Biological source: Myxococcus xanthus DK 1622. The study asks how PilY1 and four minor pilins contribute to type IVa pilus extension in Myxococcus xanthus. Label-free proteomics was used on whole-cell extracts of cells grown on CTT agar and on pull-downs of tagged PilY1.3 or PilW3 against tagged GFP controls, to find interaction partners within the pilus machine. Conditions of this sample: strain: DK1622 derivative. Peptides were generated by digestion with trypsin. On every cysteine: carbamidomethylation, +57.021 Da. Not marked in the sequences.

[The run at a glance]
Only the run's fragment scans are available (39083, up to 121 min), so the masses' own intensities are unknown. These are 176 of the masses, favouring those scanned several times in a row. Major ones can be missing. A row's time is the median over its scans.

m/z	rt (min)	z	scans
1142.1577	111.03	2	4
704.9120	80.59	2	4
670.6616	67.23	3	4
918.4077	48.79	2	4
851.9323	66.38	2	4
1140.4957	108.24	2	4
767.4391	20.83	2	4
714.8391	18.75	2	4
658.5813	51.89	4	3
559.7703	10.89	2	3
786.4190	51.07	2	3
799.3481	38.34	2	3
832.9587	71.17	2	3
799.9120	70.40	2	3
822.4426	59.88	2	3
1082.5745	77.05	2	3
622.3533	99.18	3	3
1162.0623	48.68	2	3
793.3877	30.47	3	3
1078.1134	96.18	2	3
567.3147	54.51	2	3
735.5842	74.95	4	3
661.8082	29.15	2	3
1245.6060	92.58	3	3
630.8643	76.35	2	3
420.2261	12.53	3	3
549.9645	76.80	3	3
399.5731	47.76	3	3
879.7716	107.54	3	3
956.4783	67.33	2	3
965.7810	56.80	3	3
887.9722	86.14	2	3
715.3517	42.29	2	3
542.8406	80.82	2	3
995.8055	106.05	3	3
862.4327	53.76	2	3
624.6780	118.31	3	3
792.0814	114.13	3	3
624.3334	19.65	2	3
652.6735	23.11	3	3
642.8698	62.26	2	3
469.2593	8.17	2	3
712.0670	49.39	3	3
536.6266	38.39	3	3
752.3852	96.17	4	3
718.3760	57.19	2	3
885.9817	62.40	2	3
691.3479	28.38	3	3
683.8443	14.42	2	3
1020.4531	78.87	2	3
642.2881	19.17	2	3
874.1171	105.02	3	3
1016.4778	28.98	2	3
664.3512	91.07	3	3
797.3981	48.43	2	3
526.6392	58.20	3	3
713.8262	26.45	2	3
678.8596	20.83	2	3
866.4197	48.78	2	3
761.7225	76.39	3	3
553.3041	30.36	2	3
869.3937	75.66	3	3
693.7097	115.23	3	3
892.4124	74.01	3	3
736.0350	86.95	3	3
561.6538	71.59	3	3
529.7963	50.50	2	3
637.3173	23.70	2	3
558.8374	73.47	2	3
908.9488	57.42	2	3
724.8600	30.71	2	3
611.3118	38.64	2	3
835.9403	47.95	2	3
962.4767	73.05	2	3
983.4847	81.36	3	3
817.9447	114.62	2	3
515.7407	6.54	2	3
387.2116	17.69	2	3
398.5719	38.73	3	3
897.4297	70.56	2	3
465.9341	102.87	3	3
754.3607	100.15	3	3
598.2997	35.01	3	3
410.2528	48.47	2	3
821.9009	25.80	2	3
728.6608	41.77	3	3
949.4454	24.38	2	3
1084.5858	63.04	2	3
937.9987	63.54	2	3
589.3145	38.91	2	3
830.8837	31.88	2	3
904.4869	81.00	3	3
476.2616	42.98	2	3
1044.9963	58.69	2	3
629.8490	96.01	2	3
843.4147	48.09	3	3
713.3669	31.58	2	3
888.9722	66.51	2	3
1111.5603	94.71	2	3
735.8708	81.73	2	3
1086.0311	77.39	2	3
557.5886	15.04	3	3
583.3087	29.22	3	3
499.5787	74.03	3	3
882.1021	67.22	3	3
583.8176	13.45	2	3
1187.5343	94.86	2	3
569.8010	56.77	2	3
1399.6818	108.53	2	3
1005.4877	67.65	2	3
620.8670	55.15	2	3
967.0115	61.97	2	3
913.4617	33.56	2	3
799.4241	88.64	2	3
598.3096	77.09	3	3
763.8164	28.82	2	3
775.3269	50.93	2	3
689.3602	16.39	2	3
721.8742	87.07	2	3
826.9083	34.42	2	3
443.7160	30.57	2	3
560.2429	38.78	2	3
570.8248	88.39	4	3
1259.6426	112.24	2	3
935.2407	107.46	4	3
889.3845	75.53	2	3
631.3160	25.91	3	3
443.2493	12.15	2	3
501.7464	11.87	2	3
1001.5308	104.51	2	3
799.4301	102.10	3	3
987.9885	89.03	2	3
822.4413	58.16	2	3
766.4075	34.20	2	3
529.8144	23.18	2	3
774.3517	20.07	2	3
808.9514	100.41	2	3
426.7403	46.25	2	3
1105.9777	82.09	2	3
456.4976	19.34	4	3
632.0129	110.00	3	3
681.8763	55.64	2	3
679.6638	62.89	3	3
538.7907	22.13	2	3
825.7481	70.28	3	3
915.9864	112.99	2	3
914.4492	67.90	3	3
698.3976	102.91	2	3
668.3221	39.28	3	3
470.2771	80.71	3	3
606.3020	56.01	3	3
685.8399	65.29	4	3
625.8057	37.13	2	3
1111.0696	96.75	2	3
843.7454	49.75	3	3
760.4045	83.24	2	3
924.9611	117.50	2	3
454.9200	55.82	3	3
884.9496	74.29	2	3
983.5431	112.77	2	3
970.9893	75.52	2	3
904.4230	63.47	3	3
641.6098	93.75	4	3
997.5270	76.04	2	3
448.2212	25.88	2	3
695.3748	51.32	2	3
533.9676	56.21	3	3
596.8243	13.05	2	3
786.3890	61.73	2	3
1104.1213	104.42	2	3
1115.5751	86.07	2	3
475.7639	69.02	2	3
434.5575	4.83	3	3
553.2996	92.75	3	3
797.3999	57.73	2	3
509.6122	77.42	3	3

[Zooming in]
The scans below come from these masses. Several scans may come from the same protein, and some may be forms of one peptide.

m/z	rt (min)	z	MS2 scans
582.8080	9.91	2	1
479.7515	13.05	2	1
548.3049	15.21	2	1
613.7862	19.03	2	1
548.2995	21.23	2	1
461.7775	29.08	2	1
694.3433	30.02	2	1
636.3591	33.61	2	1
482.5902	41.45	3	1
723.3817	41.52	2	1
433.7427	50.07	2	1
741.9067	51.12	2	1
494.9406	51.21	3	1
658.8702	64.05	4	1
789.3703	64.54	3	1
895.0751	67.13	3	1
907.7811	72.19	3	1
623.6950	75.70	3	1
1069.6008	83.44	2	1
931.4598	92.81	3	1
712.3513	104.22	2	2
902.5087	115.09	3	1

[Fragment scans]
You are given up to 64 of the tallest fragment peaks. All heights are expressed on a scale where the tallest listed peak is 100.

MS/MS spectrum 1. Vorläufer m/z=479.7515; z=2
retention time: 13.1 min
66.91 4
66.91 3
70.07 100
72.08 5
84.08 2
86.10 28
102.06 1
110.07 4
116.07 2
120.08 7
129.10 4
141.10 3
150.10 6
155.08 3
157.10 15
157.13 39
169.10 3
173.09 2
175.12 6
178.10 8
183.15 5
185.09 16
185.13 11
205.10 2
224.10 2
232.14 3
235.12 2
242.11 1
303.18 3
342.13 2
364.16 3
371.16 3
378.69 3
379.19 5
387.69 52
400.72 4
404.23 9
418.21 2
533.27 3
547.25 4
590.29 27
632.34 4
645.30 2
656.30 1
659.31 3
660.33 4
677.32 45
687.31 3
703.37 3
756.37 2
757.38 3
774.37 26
Best candidate: ALPSGETAGR
Reliability: almost certain, 99%
Source protein: Tetratricopeptide repeat protein (MXAN_0765, Q1DE92)
Assigned peaks: immonium P = 70.07, immonium L/I = 86.10, immonium E = 102.06, internal TA-H2O = 155.08, internal PS-CO = 157.10, a2 = 157.13, internal TA = 173.09, y1 = 175.12, internal PS = 185.09, b2 = 185.13, internal PSG-H2O = 224.10, y2 = 232.14, internal PSG = 242.11, y3 = 303.18, internal PSGE = 371.16, y8-H2O++ = 378.69, y8++ = 387.69, y4 = 404.23, y5 = 533.27, y6 = 590.29, y7-H2O = 659.31, y7 = 677.32, y8-H2O = 756.37, y8 = 774.37

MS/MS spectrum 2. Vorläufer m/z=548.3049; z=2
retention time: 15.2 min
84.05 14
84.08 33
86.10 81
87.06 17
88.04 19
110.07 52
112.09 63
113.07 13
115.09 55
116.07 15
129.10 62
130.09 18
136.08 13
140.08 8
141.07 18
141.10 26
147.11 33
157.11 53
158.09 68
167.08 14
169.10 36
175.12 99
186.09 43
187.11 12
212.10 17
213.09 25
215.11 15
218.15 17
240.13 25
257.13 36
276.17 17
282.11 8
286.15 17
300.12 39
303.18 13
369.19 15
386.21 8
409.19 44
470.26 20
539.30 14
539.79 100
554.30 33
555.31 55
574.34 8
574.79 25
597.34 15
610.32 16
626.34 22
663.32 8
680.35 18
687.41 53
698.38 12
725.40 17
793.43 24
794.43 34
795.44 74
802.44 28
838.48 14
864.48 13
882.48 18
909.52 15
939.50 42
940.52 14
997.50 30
Best candidate: RHDLSAIAGR
Reliability: almost certain, 99%
Source protein: DHHA1 domain-containing protein (MXAN_1985, Q1DAV3)
Assigned peaks: immonium L/I = 86.10, immonium D = 88.04, immonium H = 110.07, immonium R-NH3 = 112.09, y1-H2O = 157.11, y1-NH3 = 158.09, y1 = 175.12, y2-NH3 = 215.11, y3-NH3 = 286.15, y3 = 303.18, b3 = 409.19, y9++ = 470.26, prec-H2O++ = 539.30, prec-NH3++ = 539.79, y6 = 574.34, b6-NH3 = 663.32, b6 = 680.35, y7 = 687.41, b7 = 793.43, y8 = 802.44, b8 = 864.48, y9 = 939.50
Likely co-fragmented peptide: NAAIQHIEAK/2 at m/z 547.80, with y1 = 147.11, b2 = 186.09, y2 = 218.15, b3 = 257.13, y5 = 597.34, y6 = 725.40, y7 = 838.48, y8 = 909.52

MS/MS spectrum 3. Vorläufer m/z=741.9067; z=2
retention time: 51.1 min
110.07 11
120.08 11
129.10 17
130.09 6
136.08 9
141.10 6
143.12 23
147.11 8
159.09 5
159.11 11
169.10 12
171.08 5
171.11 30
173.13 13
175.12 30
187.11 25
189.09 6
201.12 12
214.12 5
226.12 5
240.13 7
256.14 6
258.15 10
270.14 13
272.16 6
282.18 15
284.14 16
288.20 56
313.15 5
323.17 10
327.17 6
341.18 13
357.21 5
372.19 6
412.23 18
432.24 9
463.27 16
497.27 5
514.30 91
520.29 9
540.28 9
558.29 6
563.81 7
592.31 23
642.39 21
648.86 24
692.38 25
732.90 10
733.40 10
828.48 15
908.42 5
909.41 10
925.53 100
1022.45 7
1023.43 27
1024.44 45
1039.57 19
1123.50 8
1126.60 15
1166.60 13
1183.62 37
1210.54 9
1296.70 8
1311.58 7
Best candidate: VSIGSNPWKPELR
Reliability: almost certain, 99%
Source protein: DHHA1 domain-containing protein (MXAN_1985, Q1DAV3)
Assigned peaks: internal IG-CO = 143.12, immonium W = 159.09, a2 = 159.11, b2-H2O = 169.10, internal IG = 171.11, internal SI-CO = 173.13, y1 = 175.12, b2 = 187.11, internal SI = 201.12, internal SIG-H2O = 240.13, internal PW-CO = 256.14, internal SIG = 258.15, b3-H2O = 282.18, internal PW = 284.14, y2 = 288.20, b4 = 357.21, internal IGSN = 372.19, internal PWK = 412.23, y7++ = 463.27, y4-NH3 = 497.27, y4 = 514.30, y8++ = 520.29, b6-H2O = 540.28, b6 = 558.29, y9++ = 563.81, y10++ = 592.31, y5 = 642.39, y11++ = 648.86, y12++ = 692.38, prec-H2O++ = 732.90, prec-H2O++ 13C = 733.40, y6 = 828.48, y7 = 925.53, y8 = 1039.57, y9 = 1126.60, y10-NH3 = 1166.60, y10 = 1183.62, y11 = 1296.70

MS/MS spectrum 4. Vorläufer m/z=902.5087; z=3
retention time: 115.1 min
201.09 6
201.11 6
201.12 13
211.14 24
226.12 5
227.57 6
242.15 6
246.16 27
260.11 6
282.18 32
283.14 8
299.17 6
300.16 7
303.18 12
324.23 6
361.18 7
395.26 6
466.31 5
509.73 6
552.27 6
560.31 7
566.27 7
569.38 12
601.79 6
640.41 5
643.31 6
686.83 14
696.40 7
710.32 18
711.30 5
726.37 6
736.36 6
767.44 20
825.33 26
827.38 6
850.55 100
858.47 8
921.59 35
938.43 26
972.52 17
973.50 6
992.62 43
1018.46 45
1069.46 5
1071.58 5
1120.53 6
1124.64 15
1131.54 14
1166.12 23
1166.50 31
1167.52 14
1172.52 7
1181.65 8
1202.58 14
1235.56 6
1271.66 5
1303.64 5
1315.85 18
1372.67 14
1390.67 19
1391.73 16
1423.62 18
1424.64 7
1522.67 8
Best candidate: RMQSESLADIATSPLIAAPLAPLLAR
Reliability: highly likely, 90%
Source protein: DHHA1 domain-containing protein (MXAN_1985, Q1DAV3)
Assigned peaks: internal SL = 201.12, internal PL = 211.14, y2 = 246.16, internal MQ = 260.11, internal APL = 282.18, internal LAD = 300.16, internal PLI = 324.23, internal PLIA = 395.26, internal PLIAA = 466.31, b9++ = 509.73, b10++ = 566.27, y5 = 569.38, b11++ = 601.79, y6 = 640.41, b12-H2O++ = 643.31, b13-H2O++ = 686.83, y8 = 850.55, y9 = 921.59, y10 = 992.62, b9 = 1018.46, b10 = 1131.54, b11 = 1202.58, b12 = 1303.64, y13 = 1315.85, b13-H2O = 1372.67, b13 = 1390.67
Likely co-fragmented peptide: QGLAQDDVFESIEAEVNAQVDQAVK/3 at m/z 901.77, with b3 = 299.17, y5 = 560.31, y8 = 858.47, y10 = 1071.58, y12 = 1271.66

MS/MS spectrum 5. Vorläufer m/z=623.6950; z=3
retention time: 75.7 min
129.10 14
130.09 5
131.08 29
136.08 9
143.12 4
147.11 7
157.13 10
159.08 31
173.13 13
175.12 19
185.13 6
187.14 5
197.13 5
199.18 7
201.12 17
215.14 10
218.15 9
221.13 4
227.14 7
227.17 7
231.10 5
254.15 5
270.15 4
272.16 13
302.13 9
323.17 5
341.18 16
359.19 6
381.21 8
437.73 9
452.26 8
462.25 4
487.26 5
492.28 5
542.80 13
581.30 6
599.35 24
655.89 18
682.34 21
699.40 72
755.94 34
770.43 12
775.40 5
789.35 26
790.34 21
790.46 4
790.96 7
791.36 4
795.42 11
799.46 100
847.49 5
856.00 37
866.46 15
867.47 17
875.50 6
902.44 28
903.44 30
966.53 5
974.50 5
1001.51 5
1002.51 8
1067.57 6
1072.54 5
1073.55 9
Best candidate: SALSLSLITGRPFHITR
Reliability: almost certain, 99%
Source protein: RNA 3'-terminal phosphate cyclase (rtcA, Q1D5T2)
Assigned peaks: a2 = 131.08, internal AL-CO = 157.13, b2 = 159.08, internal LS-CO = 173.13, y1 = 175.12, internal AL = 185.13, internal IT-CO = 187.14, internal IT-H2O = 197.13, internal LI-CO = 199.18, internal LS = 201.12, internal IT = 215.14, internal LI = 227.17, b3-H2O = 254.15, b3 = 272.16, b4-H2O = 341.18, b4 = 359.19, y8++ = 492.28, y9++ = 542.80, y10++ = 599.35, y11++ = 655.89, y12++ = 699.40, y13++ = 755.94, y6 = 770.43, y14-H2O++ = 790.46, y14-NH3++ = 790.96, y14++ = 799.46, y15-NH3++ = 847.49, y15++ = 856.00, y8-NH3 = 966.53, y9-NH3 = 1067.57

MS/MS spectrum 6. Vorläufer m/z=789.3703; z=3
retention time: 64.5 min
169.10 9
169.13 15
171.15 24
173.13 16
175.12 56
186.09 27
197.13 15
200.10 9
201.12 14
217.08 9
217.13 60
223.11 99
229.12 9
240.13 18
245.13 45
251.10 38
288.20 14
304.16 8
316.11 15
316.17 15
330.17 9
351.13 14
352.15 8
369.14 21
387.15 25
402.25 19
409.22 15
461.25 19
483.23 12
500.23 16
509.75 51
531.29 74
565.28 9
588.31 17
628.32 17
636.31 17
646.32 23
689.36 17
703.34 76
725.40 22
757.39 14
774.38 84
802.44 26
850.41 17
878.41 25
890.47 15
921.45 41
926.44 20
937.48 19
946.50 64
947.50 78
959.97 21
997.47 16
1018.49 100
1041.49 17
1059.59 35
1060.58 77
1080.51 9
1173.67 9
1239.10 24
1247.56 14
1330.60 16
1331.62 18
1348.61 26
Best candidate: SYTFELHPSNATPFAGN[+0.9840]EGAVR
Reliability: almost certain, 99%
Source protein: Uncharacterized protein (MXAN_2462, Q1D9J1)
Assigned peaks: y1 = 175.12, internal NA = 186.09, internal PF-CO = 217.13, a2 = 223.11, internal PF = 245.13, b2 = 251.10, internal PFA = 316.17, b3 = 352.15, y4 = 402.25, y10++ = 509.75, y5 = 531.29, y6 = 646.32, y7 = 703.34, y8 = 774.38, a7 = 850.41, b7 = 878.41, y9 = 921.45, y10 = 1018.49, b11 = 1247.56, b12-H2O = 1330.60, b12-H2O 13C = 1331.62, b12 = 1348.61

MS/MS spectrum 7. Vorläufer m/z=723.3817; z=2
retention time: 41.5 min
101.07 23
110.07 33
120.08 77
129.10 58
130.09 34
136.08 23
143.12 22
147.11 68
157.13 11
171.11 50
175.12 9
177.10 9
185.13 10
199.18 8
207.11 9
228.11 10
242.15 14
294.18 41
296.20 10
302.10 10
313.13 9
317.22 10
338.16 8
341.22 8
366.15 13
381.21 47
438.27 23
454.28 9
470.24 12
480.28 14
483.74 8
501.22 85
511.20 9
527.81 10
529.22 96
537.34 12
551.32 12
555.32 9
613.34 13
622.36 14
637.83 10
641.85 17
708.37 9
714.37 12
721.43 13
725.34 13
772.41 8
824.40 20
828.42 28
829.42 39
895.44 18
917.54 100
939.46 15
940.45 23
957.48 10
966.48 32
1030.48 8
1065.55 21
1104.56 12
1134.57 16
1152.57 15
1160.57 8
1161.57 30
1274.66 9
Best candidate: YGGGGHPVVAAVSFK
Reliability: almost certain, 99%
Source protein: DHHA1 domain-containing protein (MXAN_1985, Q1DAV3)
Assigned peaks: immonium H = 110.07, immonium F = 120.08, y1-H2O = 129.10, y1-NH3 = 130.09, immonium Y = 136.08, internal VA-CO = 143.12, y1 = 147.11, internal VA = 171.11, internal VAA = 242.15, y2 = 294.18, internal PVV = 296.20, internal VVAA = 341.22, y3 = 381.21, internal PVVAA = 438.27, y4 = 480.28, b11++ = 483.74, a6 = 501.22, b6-H2O = 511.20, y10++ = 527.81, b6 = 529.22, internal PVVAAV = 537.34, y5 = 551.32, y13++ = 613.34, y6 = 622.36, y14++ = 641.85, prec-H2O++ = 714.37, y7 = 721.43, b8 = 725.34, b9 = 824.40, b10 = 895.44, y9 = 917.54, b11 = 966.48, b12 = 1065.55, b13-H2O = 1134.57, b13 = 1152.57

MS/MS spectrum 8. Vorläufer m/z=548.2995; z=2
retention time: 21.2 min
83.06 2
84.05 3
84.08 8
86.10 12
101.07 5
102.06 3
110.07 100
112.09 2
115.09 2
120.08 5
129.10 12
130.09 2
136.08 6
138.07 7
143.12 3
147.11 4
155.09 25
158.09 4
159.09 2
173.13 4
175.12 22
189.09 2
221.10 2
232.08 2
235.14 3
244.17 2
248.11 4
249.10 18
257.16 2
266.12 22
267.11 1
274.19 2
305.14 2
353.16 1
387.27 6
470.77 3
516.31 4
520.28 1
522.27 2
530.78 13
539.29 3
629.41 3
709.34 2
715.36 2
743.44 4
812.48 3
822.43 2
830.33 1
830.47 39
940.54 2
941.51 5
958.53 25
Best candidate: HQSNIELVR
Reliability: almost certain, 99%
Source protein: DHHA1 domain-containing protein (MXAN_1985, Q1DAV3)
Assigned peaks: immonium E-H2O = 84.05, immonium L/I = 86.10, immonium Q = 101.07, immonium E = 102.06, immonium H = 110.07, immonium R-NH3 = 112.09, y1-NH3 = 158.09, y1 = 175.12, b2-H2O = 248.11, b2-NH3 = 249.10, y2-NH3 = 257.16, b2 = 266.12, y2 = 274.19, b3 = 353.16, y3 = 387.27, y8-H2O++ = 470.77, y4 = 516.31, prec-H2O++ = 539.29, y6 = 743.44, y7 = 830.47, y8-NH3 = 941.51, y8 = 958.53

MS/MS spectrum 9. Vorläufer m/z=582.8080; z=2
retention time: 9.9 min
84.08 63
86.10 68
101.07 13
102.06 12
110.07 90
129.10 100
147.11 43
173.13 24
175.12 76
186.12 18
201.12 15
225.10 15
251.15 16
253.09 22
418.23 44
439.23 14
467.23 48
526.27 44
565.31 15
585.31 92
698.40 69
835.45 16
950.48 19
Best candidate: ITDHLTTHAR
Reliability: almost certain, 99%
Source protein: RNA 3'-terminal phosphate cyclase (rtcA, Q1D5T2)
Assigned peaks: immonium L/I = 86.10, immonium H = 110.07, y1 = 175.12, internal DH-CO = 225.10, internal HL = 251.15, internal DH = 253.09, y7++ = 418.23, a4 = 439.23, b4 = 467.23, y9++ = 526.27, y5 = 585.31, y6 = 698.40, y7 = 835.45, y8 = 950.48

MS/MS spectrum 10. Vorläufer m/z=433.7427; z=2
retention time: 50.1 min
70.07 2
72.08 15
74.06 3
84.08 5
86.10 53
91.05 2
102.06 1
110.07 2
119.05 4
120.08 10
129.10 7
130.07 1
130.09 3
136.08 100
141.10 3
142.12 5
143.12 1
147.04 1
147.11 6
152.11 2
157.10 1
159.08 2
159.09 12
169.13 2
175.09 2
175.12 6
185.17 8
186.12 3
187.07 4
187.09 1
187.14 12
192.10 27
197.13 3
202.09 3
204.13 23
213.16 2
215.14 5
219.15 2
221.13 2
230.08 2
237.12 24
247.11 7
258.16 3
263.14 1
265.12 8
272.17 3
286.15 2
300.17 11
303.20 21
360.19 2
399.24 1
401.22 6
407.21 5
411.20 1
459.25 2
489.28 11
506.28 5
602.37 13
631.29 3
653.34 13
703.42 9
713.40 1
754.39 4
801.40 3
Best candidate: YTLWVGK
Reliability: almost certain, 99%
Source protein: DHHA1 domain-containing protein (MXAN_1985, Q1DAV3)
Assigned peaks: immonium V = 72.08, immonium T = 74.06, immonium K-NH3 = 84.08, immonium L/I = 86.10, y1-H2O = 129.10, y1-NH3 = 130.09, immonium Y = 136.08, y1 = 147.11, internal VG = 157.10, immonium W = 159.09, y2-H2O = 186.12, internal TL-CO = 187.14, internal TL-H2O = 197.13, y2 = 204.13, internal TL = 215.14, a2 = 237.12, b2-H2O = 247.11, internal WV-CO = 258.16, b2 = 265.12, internal LW-CO = 272.17, internal WV = 286.15, internal LW = 300.17, y3 = 303.20, b3-H2O = 360.19, internal LWV = 399.24, internal TLW = 401.22, y4 = 489.28, y5 = 602.37, y6 = 703.42

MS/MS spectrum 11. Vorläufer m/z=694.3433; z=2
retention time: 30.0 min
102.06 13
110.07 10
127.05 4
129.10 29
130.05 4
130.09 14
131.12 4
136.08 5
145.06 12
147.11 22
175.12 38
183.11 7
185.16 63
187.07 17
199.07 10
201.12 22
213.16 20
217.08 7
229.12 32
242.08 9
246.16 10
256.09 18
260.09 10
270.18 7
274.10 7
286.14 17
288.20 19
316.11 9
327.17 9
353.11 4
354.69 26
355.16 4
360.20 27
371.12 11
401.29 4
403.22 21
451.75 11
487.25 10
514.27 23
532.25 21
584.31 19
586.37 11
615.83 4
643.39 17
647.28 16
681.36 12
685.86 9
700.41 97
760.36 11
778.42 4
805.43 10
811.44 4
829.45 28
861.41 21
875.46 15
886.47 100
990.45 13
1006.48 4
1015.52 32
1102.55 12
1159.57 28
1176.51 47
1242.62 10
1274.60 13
Best candidate: LDGSEGEGGGQILR
Reliability: almost certain, 99%
Source protein: RNA 3'-terminal phosphate cyclase (rtcA, Q1D5T2)
Assigned peaks: immonium E = 102.06, internal GS-H2O = 127.05, internal GS = 145.06, y1 = 175.12, internal EG = 187.07, internal SE-H2O = 199.07, a2 = 201.12, internal SE = 217.08, b2 = 229.12, internal DGS-H2O = 242.08, internal GSE-H2O = 256.09, internal DGS = 260.09, internal GSE = 274.10, b3 = 286.14, y2 = 288.20, internal EGE = 316.11, b4-H2O = 355.16, y3 = 401.29, y5 = 586.37, y6 = 643.39, y7 = 700.41, y8-H2O = 811.44, y8 = 829.45, y9 = 886.47, y10 = 1015.52, y11 = 1102.55, y12 = 1159.57, y13 = 1274.60

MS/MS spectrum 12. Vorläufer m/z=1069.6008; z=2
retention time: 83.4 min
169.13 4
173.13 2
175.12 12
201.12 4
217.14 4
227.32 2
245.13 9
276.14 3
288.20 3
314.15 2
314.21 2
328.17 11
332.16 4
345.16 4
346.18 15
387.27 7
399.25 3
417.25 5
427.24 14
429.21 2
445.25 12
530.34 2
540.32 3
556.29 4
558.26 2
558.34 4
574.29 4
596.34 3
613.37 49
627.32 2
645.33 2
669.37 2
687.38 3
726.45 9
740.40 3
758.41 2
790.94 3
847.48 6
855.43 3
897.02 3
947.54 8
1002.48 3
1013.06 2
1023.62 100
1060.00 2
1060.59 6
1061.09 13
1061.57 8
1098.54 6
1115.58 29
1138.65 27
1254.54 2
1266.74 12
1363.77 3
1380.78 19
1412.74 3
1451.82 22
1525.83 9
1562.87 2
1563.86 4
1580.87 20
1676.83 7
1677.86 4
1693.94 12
Best candidate: IMTVLEANKDPSLIPEVIR
Reliability: almost certain, 99%
Source protein: DHHA1 domain-containing protein (MXAN_1985, Q1DAV3)
Assigned peaks: internal TV-CO = 173.13, y1 = 175.12, internal TV = 201.12, a2 = 217.14, b2 = 245.13, y2 = 288.20, internal MTV-H2O = 314.15, internal TVL = 314.21, b3-H2O = 328.17, internal MTV = 332.16, b3 = 346.18, y3 = 387.27, a4 = 417.25, b4-H2O = 427.24, b4 = 445.25, a5 = 530.34, b5-H2O = 540.32, b5 = 558.34, y5-NH3 = 596.34, y5 = 613.37, b6-H2O = 669.37, b6 = 687.38, y6 = 726.45, b7-H2O = 740.40, b7 = 758.41, y14++ = 790.94, y15++ = 847.48, b8-NH3 = 855.43, y16++ = 897.02, y17++ = 947.54, y18++ = 1013.06, y9 = 1023.62, prec-H2O++ = 1060.59, prec-NH3++ = 1061.09, b10-NH3 = 1098.54, b10 = 1115.58, y10 = 1138.65, y11 = 1266.74, y12-NH3 = 1363.77, y12 = 1380.78, b13 = 1412.74, y13 = 1451.82, b14 = 1525.83, y14-H2O = 1562.87, y14-NH3 = 1563.86, y14 = 1580.87, y15 = 1693.94

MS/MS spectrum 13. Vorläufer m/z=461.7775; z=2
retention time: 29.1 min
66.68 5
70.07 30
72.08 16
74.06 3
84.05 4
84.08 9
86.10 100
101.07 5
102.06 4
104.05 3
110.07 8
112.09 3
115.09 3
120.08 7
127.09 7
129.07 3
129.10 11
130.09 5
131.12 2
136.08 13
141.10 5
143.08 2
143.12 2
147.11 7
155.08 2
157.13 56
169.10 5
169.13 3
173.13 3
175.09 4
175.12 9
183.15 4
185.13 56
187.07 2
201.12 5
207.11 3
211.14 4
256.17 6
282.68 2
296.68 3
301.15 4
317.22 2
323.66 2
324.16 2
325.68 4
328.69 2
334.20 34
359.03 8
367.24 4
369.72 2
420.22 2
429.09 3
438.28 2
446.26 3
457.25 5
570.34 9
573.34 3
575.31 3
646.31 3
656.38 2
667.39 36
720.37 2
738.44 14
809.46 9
Best candidate: LAAPLRPQG
Reliability: almost certain, 99%
Source protein: Tetratricopeptide repeat protein (MXAN_0765, Q1DE92)
Assigned peaks: immonium P = 70.07, immonium Q-NH3 = 84.05, immonium L/I = 86.10, immonium Q = 101.07, immonium R-NH3 = 112.09, internal AA-CO = 115.09, internal AP-CO = 141.10, internal AA = 143.08, a2 = 157.13, internal AP = 169.10, internal PL-CO = 183.15, b2 = 185.13, y2-NH3 = 187.07, internal PL = 211.14, b3 = 256.17, y3 = 301.15, y6-NH3++ = 325.68, y6++ = 334.20, internal PLR = 367.24, y7++ = 369.72, internal APLR = 438.28, y4 = 457.25, y5 = 570.34, y6 = 667.39, y8 = 809.46

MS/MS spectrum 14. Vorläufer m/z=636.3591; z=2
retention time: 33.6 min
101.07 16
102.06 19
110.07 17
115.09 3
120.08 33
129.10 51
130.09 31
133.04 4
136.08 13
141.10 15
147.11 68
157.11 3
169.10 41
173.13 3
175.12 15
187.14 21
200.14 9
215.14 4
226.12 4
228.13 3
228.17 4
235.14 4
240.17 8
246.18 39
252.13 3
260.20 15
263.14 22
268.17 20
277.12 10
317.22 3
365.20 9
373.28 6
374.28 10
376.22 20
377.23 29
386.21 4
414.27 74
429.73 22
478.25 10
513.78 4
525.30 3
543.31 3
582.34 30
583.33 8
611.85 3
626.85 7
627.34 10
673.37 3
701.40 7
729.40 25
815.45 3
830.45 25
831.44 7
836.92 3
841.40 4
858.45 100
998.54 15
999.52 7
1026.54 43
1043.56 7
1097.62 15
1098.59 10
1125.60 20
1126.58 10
Best candidate: RASAPVFEPAVK
Reliability: almost certain, 99%
Source protein: Tetratricopeptide repeat protein (MXAN_0765, Q1DE92)
Assigned peaks: immonium E = 102.06, immonium F = 120.08, y1-H2O = 129.10, y1-NH3 = 130.09, internal AP-CO = 141.10, y1 = 147.11, internal AP = 169.10, y2-H2O = 228.17, y2 = 246.18, internal APV = 268.17, internal FE = 277.12, y3 = 317.22, b7++ = 365.20, b4 = 386.21, y4 = 414.27, b8++ = 429.73, b9++ = 478.25, b10++ = 513.78, y5 = 543.31, b6 = 582.34, b7 = 729.40, a8 = 830.45, b8 = 858.45, a10 = 998.54, b10 = 1026.54, y11-NH3 = 1098.59, b11 = 1125.60

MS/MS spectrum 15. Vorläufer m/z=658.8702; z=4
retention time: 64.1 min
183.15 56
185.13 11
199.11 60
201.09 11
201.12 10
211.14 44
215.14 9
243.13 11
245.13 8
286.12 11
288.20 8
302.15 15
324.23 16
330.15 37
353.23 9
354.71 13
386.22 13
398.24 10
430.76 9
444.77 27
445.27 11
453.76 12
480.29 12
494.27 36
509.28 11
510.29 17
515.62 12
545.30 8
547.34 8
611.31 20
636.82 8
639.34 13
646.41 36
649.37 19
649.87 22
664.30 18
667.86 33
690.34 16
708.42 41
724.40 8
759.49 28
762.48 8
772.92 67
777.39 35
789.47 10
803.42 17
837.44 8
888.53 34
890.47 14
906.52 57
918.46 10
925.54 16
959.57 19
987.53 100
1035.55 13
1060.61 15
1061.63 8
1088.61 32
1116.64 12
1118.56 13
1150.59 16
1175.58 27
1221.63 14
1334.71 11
Best candidate: VPRPPVLEAEPILADEPTPGRPGPK
Reliability: almost certain, 99%
Source protein: Tetratricopeptide repeat protein (MXAN_0765, Q1DE92)
Assigned peaks: internal PI-CO = 183.15, internal LA = 185.13, internal PT = 199.11, internal EA = 201.09, internal PI = 211.14, internal LE-CO = 215.14, internal LE = 243.13, internal PIL = 324.23, b3 = 353.23, y7++ = 354.71, y4 = 398.24, b8++ = 444.77, y9++ = 453.76, b9++ = 480.29, y10-H2O++ = 509.28, internal PVLEA = 510.29, y15+++ = 515.62, b5 = 547.34, y12++ = 611.31, internal PVLEAE = 639.34, b6 = 646.41, b12++ = 649.87, y13++ = 667.86, y7 = 708.42, y14++ = 724.40, b7 = 759.49, y15++ = 772.92, y16++ = 837.44, b8 = 888.53, y9 = 906.52, b9 = 959.57, y10 = 1035.55, a10 = 1060.61, b10 = 1088.61, y11 = 1150.59, y12 = 1221.63, y13 = 1334.71

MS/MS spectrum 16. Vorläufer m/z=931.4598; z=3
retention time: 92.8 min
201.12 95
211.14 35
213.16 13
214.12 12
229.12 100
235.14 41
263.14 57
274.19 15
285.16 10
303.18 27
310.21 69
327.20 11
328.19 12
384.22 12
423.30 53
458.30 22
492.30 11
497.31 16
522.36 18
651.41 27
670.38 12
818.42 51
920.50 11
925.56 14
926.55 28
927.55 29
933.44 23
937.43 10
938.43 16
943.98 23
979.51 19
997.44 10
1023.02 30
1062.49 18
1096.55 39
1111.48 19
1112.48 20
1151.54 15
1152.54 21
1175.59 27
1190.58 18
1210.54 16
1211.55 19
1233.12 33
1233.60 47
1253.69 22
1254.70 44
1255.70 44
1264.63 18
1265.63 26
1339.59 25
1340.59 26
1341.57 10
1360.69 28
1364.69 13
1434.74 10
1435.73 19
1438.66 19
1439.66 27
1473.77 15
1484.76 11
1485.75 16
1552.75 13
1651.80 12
Best candidate: unknown

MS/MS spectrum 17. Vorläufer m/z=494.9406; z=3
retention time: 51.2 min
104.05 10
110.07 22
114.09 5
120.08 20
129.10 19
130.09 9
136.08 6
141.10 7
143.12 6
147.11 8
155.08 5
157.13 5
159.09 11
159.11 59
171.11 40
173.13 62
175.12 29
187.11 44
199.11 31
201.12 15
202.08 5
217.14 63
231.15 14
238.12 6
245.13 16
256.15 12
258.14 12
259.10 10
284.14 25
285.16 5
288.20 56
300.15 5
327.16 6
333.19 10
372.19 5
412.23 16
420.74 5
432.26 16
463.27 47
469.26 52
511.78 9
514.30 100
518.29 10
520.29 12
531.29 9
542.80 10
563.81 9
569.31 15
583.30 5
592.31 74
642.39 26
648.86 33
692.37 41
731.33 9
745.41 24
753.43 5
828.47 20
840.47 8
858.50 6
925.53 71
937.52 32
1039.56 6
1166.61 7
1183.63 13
Same neutral mass as scan 3, at another charge and at about the same time. The peaks in common include that scan's y7, y7++, y8++, y9++, y10, y10++, y11++ and y12++.
Best candidate: VSIGSNPWKPELR
Reliability: almost certain, 99%
Source protein: DHHA1 domain-containing protein (MXAN_1985, Q1DAV3)
Assigned peaks: internal IG-CO = 143.12, immonium W = 159.09, a2 = 159.11, internal IG = 171.11, internal SI-CO = 173.13, y1 = 175.12, b2 = 187.11, internal SI = 201.12, internal SN = 202.08, internal SIG = 258.14, internal GSN = 259.10, internal PW = 284.14, y2 = 288.20, internal IGSN = 372.19, internal PWK = 412.23, y7++ = 463.27, y8-NH3++ = 511.78, y4 = 514.30, y8++ = 520.29, y9++ = 563.81, y10-H2O++ = 583.30, y10++ = 592.31, y5 = 642.39, y11++ = 648.86, y12++ = 692.37, y6 = 828.47, y7 = 925.53, y10-NH3 = 1166.61, y10 = 1183.63
Likely co-fragmented peptide: TPTPFPSALHVASR/3 at m/z 494.27, with b2 = 199.11, b3 = 300.15, y3 = 333.19, y4 = 432.26, y5 = 569.31, y7 = 753.43, y8 = 840.47, y9 = 937.52

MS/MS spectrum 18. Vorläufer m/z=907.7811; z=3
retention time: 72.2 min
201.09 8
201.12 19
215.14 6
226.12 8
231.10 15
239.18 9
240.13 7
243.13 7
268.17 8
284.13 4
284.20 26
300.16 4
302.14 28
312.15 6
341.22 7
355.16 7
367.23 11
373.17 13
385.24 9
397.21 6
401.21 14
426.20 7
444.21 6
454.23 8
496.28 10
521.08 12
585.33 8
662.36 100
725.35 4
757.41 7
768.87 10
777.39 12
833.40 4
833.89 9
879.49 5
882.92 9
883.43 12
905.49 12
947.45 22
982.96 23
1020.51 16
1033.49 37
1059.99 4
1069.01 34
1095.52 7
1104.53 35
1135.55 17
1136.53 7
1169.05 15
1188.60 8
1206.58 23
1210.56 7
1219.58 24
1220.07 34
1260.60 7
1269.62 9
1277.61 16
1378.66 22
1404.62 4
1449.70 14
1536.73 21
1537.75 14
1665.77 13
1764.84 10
Best candidate: ALVTEAATAEVESATAADDKDPFATAR
Reliability: almost certain, 99%
Source protein: Lipoprotein (MXAN_4182, Q1D4R6)
Assigned peaks: internal EA = 201.09, internal VT = 201.12, internal TE = 231.10, internal TEA-H2O = 284.13, b3 = 284.20, internal AEV = 300.16, internal TEA = 302.14, b4-H2O = 367.23, internal TEAA = 373.17, b4 = 385.24, internal VTEA = 401.21, b5-H2O = 496.28, b6 = 585.33, y6 = 662.36, y14++ = 725.35, b8 = 757.41, y15++ = 768.87, y7 = 777.39, y16++ = 833.40, y17++ = 882.92, y17++ 13C = 883.43, y8 = 905.49, y18++ = 947.45, y19++ = 982.96, y9 = 1020.51, y20++ = 1033.49, y21-H2O++ = 1059.99, y21++ = 1069.01, y22-H2O++ = 1095.52, y22++ = 1104.53, y10 = 1135.55, y23++ = 1169.05, y11 = 1206.58, y24-H2O++ = 1210.56, y24++ = 1219.58, y12 = 1277.61, y13 = 1378.66, y14 = 1449.70, y15 = 1536.73, y16 = 1665.77, y17 = 1764.84

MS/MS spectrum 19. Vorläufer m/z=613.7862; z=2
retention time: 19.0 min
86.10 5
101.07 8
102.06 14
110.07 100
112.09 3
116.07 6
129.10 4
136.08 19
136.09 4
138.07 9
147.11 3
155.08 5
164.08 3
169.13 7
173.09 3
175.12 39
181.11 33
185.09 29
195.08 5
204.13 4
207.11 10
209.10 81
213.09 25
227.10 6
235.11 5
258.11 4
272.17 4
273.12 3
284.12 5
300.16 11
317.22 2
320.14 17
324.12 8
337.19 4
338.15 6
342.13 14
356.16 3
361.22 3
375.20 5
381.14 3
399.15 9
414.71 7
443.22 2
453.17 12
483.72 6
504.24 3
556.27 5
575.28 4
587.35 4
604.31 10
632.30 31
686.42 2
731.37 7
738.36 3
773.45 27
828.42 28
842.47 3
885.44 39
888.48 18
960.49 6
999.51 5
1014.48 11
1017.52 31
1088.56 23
Best candidate: DPEGPVGAEAER
Reliability: almost certain, 99%
Source protein: Tetratricopeptide repeat protein (MXAN_0765, Q1DE92)
Assigned peaks: immonium E = 102.06, immonium R-NH3 = 112.09, y1 = 175.12, a2 = 185.09, b2-H2O = 195.08, b2 = 213.09, internal GAE = 258.11, internal PEG = 284.12, b3-H2O = 324.12, b3 = 342.13, y3 = 375.20, b4-H2O = 381.14, b4 = 399.15, y8++ = 414.71, y9++ = 443.22, y4 = 504.24, y11++ = 556.27, y5 = 575.28, y6 = 632.30, y7 = 731.37, y8 = 828.42, y9 = 885.44, y10 = 1014.48

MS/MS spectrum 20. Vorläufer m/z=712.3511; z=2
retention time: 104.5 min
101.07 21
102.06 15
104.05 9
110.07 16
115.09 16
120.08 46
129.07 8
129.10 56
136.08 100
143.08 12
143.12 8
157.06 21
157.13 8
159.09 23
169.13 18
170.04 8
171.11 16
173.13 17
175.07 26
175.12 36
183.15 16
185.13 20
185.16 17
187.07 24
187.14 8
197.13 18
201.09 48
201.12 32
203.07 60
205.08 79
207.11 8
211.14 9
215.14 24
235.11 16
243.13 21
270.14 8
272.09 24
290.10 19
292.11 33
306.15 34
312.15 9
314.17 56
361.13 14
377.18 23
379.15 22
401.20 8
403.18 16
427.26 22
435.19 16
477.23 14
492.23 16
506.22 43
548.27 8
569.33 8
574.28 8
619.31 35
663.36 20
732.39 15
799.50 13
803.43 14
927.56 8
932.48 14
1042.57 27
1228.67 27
Best candidate: AAYAEILAELSSDA
Reliability: almost certain, 99%
Source protein: DHHA1 domain-containing protein (MXAN_1985, Q1DAV3)
Assigned peaks: immonium E = 102.06, a2 = 115.09, immonium Y = 136.08, b2 = 143.08, y2-H2O = 187.07, y2 = 205.08, internal SSD-H2O = 272.09, internal SSD = 290.10, y3 = 292.11, b3 = 306.15, internal AEI = 314.17, y4-H2O = 361.13, b4 = 377.18, y4 = 379.15, internal AELS = 401.20, internal LSSD = 403.18, internal AEIL = 427.26, internal AYAE = 435.19, internal YAEI = 477.23, y5 = 492.23, b5 = 506.22, b6 = 619.31, b7 = 732.39, b8 = 803.43, b9 = 932.48

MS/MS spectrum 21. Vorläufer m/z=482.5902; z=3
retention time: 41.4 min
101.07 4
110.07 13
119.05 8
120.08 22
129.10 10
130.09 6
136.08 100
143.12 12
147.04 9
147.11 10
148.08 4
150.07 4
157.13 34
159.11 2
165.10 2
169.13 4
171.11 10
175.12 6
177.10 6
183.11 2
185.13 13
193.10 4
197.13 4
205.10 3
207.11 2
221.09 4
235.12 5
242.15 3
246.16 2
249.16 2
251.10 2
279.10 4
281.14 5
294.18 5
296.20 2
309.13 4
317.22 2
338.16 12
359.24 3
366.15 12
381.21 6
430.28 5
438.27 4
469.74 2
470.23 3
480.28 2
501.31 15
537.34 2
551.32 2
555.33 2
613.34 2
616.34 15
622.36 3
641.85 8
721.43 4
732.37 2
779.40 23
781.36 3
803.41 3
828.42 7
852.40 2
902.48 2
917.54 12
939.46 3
Same neutral mass as scan 7, at another charge and at about the same time. The peaks in common include scan 7's y3, y4, y5, y6, y7, y9, y13++ and y14++.
Best candidate: YGGGGHPVVAAVSFK
Reliability: almost certain, 99%
Source protein: DHHA1 domain-containing protein (MXAN_1985, Q1DAV3)
Assigned peaks: immonium H = 110.07, immonium F = 120.08, y1-H2O = 129.10, y1-NH3 = 130.09, immonium Y = 136.08, y1 = 147.11, internal PV-CO = 169.13, a2 = 193.10, internal PV = 197.13, b2 = 221.09, internal HP = 235.12, internal VAA = 242.15, y2 = 294.18, internal PVV = 296.20, internal GGGH = 309.13, y3 = 381.21, internal PVVAA = 438.27, y4 = 480.28, internal PVVAAV = 537.34, y5 = 551.32, y13++ = 613.34, y6 = 622.36, y14++ = 641.85, y7 = 721.43, y9 = 917.54
Likely co-fragmented peptide: VALGFQGTDTHGLK/3 at m/z 481.93, with b2 = 171.11, y3 = 317.22, y5 = 555.33, b6 = 616.34, y8 = 828.42

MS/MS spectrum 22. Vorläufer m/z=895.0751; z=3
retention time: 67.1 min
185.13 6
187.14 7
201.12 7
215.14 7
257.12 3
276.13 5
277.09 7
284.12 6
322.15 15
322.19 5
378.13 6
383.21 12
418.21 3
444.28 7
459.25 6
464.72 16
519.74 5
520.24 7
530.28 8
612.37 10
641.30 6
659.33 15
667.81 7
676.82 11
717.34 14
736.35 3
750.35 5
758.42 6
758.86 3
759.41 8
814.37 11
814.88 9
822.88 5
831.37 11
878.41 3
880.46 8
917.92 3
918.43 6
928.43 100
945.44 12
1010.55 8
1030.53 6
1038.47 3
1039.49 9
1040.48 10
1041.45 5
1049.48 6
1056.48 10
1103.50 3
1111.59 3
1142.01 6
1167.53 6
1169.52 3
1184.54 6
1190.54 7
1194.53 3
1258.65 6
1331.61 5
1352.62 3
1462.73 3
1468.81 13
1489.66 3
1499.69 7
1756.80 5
Best candidate: LTWWFDHHASAFQQPGDEAHFR
Reliability: highly likely, 90%
Source protein: DHHA1 domain-containing protein (MXAN_1985, Q1DAV3)
Assigned peaks: a2 = 187.14, b2 = 215.14, internal QQ = 257.12, internal FQ = 276.13, y2 = 322.19, b3-H2O = 383.21, y3 = 459.25, y8++ = 464.72, y9-H2O++ = 519.74, y9-NH3++ = 520.24, y4 = 530.28, b10++ = 641.30, y5 = 659.33, b11-H2O++ = 667.81, b11++ = 676.82, b12++ = 750.35, b13++ = 814.37, y7 = 831.37, b14++ = 878.41, y16++ = 917.92, b15-NH3++ = 918.43, y8 = 928.43, y9-H2O = 1038.47, y9 = 1056.48, y19++ = 1142.01, y10-NH3 = 1167.53, y10 = 1184.54, b9 = 1194.53, y11 = 1331.61, b11 = 1352.62, y13 = 1489.66, b12 = 1499.69

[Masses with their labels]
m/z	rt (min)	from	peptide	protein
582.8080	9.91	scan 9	ITDHLTTHAR	rtcA
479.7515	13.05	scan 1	ALPSGETAGR	Tetratricopeptide repeat protein (Q1DE92)
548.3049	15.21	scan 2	RHDLSAIAGR	DHHA1 domain-containing protein (Q1DAV3)
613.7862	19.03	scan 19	DPEGPVGAEAER	Tetratricopeptide repeat protein (Q1DE92)
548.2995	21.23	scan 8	HQSNIELVR	DHHA1 domain-containing protein (Q1DAV3)
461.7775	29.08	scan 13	LAAPLRPQG	Tetratricopeptide repeat protein (Q1DE92)
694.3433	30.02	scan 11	LDGSEGEGGGQILR	rtcA
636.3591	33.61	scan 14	RASAPVFEPAVK	Tetratricopeptide repeat protein (Q1DE92)
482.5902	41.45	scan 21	YGGGGHPVVAAVSFK	DHHA1 domain-containing protein (Q1DAV3)
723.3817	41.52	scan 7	YGGGGHPVVAAVSFK	DHHA1 domain-containing protein (Q1DAV3)
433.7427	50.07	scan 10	YTLWVGK	DHHA1 domain-containing protein (Q1DAV3)
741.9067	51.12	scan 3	VSIGSNPWKPELR	DHHA1 domain-containing protein (Q1DAV3)
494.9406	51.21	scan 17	VSIGSNPWKPELR	DHHA1 domain-containing protein (Q1DAV3)
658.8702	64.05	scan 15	VPRPPVLEAEPILADEPTPGRPGPK	Tetratricopeptide repeat protein (Q1DE92)
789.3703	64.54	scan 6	SYTFELHPSNATPFAGN[+0.9840]EGAVR	Uncharacterized protein (Q1D9J1)
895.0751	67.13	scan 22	LTWWFDHHASAFQQPGDEAHFR	DHHA1 domain-containing protein (Q1DAV3)
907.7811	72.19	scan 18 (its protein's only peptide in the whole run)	ALVTEAATAEVESATAADDKDPFATAR	Lipoprotein (Q1D4R6) (rests on one peptide)
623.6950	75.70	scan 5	SALSLSLITGRPFHITR	rtcA
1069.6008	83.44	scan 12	IMTVLEANKDPSLIPEVIR	DHHA1 domain-containing protein (Q1DAV3)
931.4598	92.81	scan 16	unknown	-
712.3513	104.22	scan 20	AAYAEILAELSSDA	DHHA1 domain-containing protein (Q1DAV3)
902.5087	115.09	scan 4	RMQSESLADIATSPLIAAPLAPLLAR	DHHA1 domain-containing protein (Q1DAV3)

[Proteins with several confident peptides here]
- Scans 1, 13, 14, 15 and 19: 5 peptides of Tetratricopeptide repeat protein (MXAN_0765, Q1DE92). These scans cover residues 42-88 and 239-259 of its 259 residues.
- Scans 2, 3, 4, 7, 8, 10, 12, 17, 20, 21 and 22: 9 peptides of DHHA1 domain-containing protein (MXAN_1985, Q1DAV3). These scans cover residues 96-117, 183-236, 272-278, 285-322 and 331-344 of its 344 residues.
- Scans 5, 9 and 11: 3 peptides of RNA 3'-terminal phosphate cyclase (rtcA, Q1D5T2). These scans cover residues 14-44 and 328-337 of its 360 residues.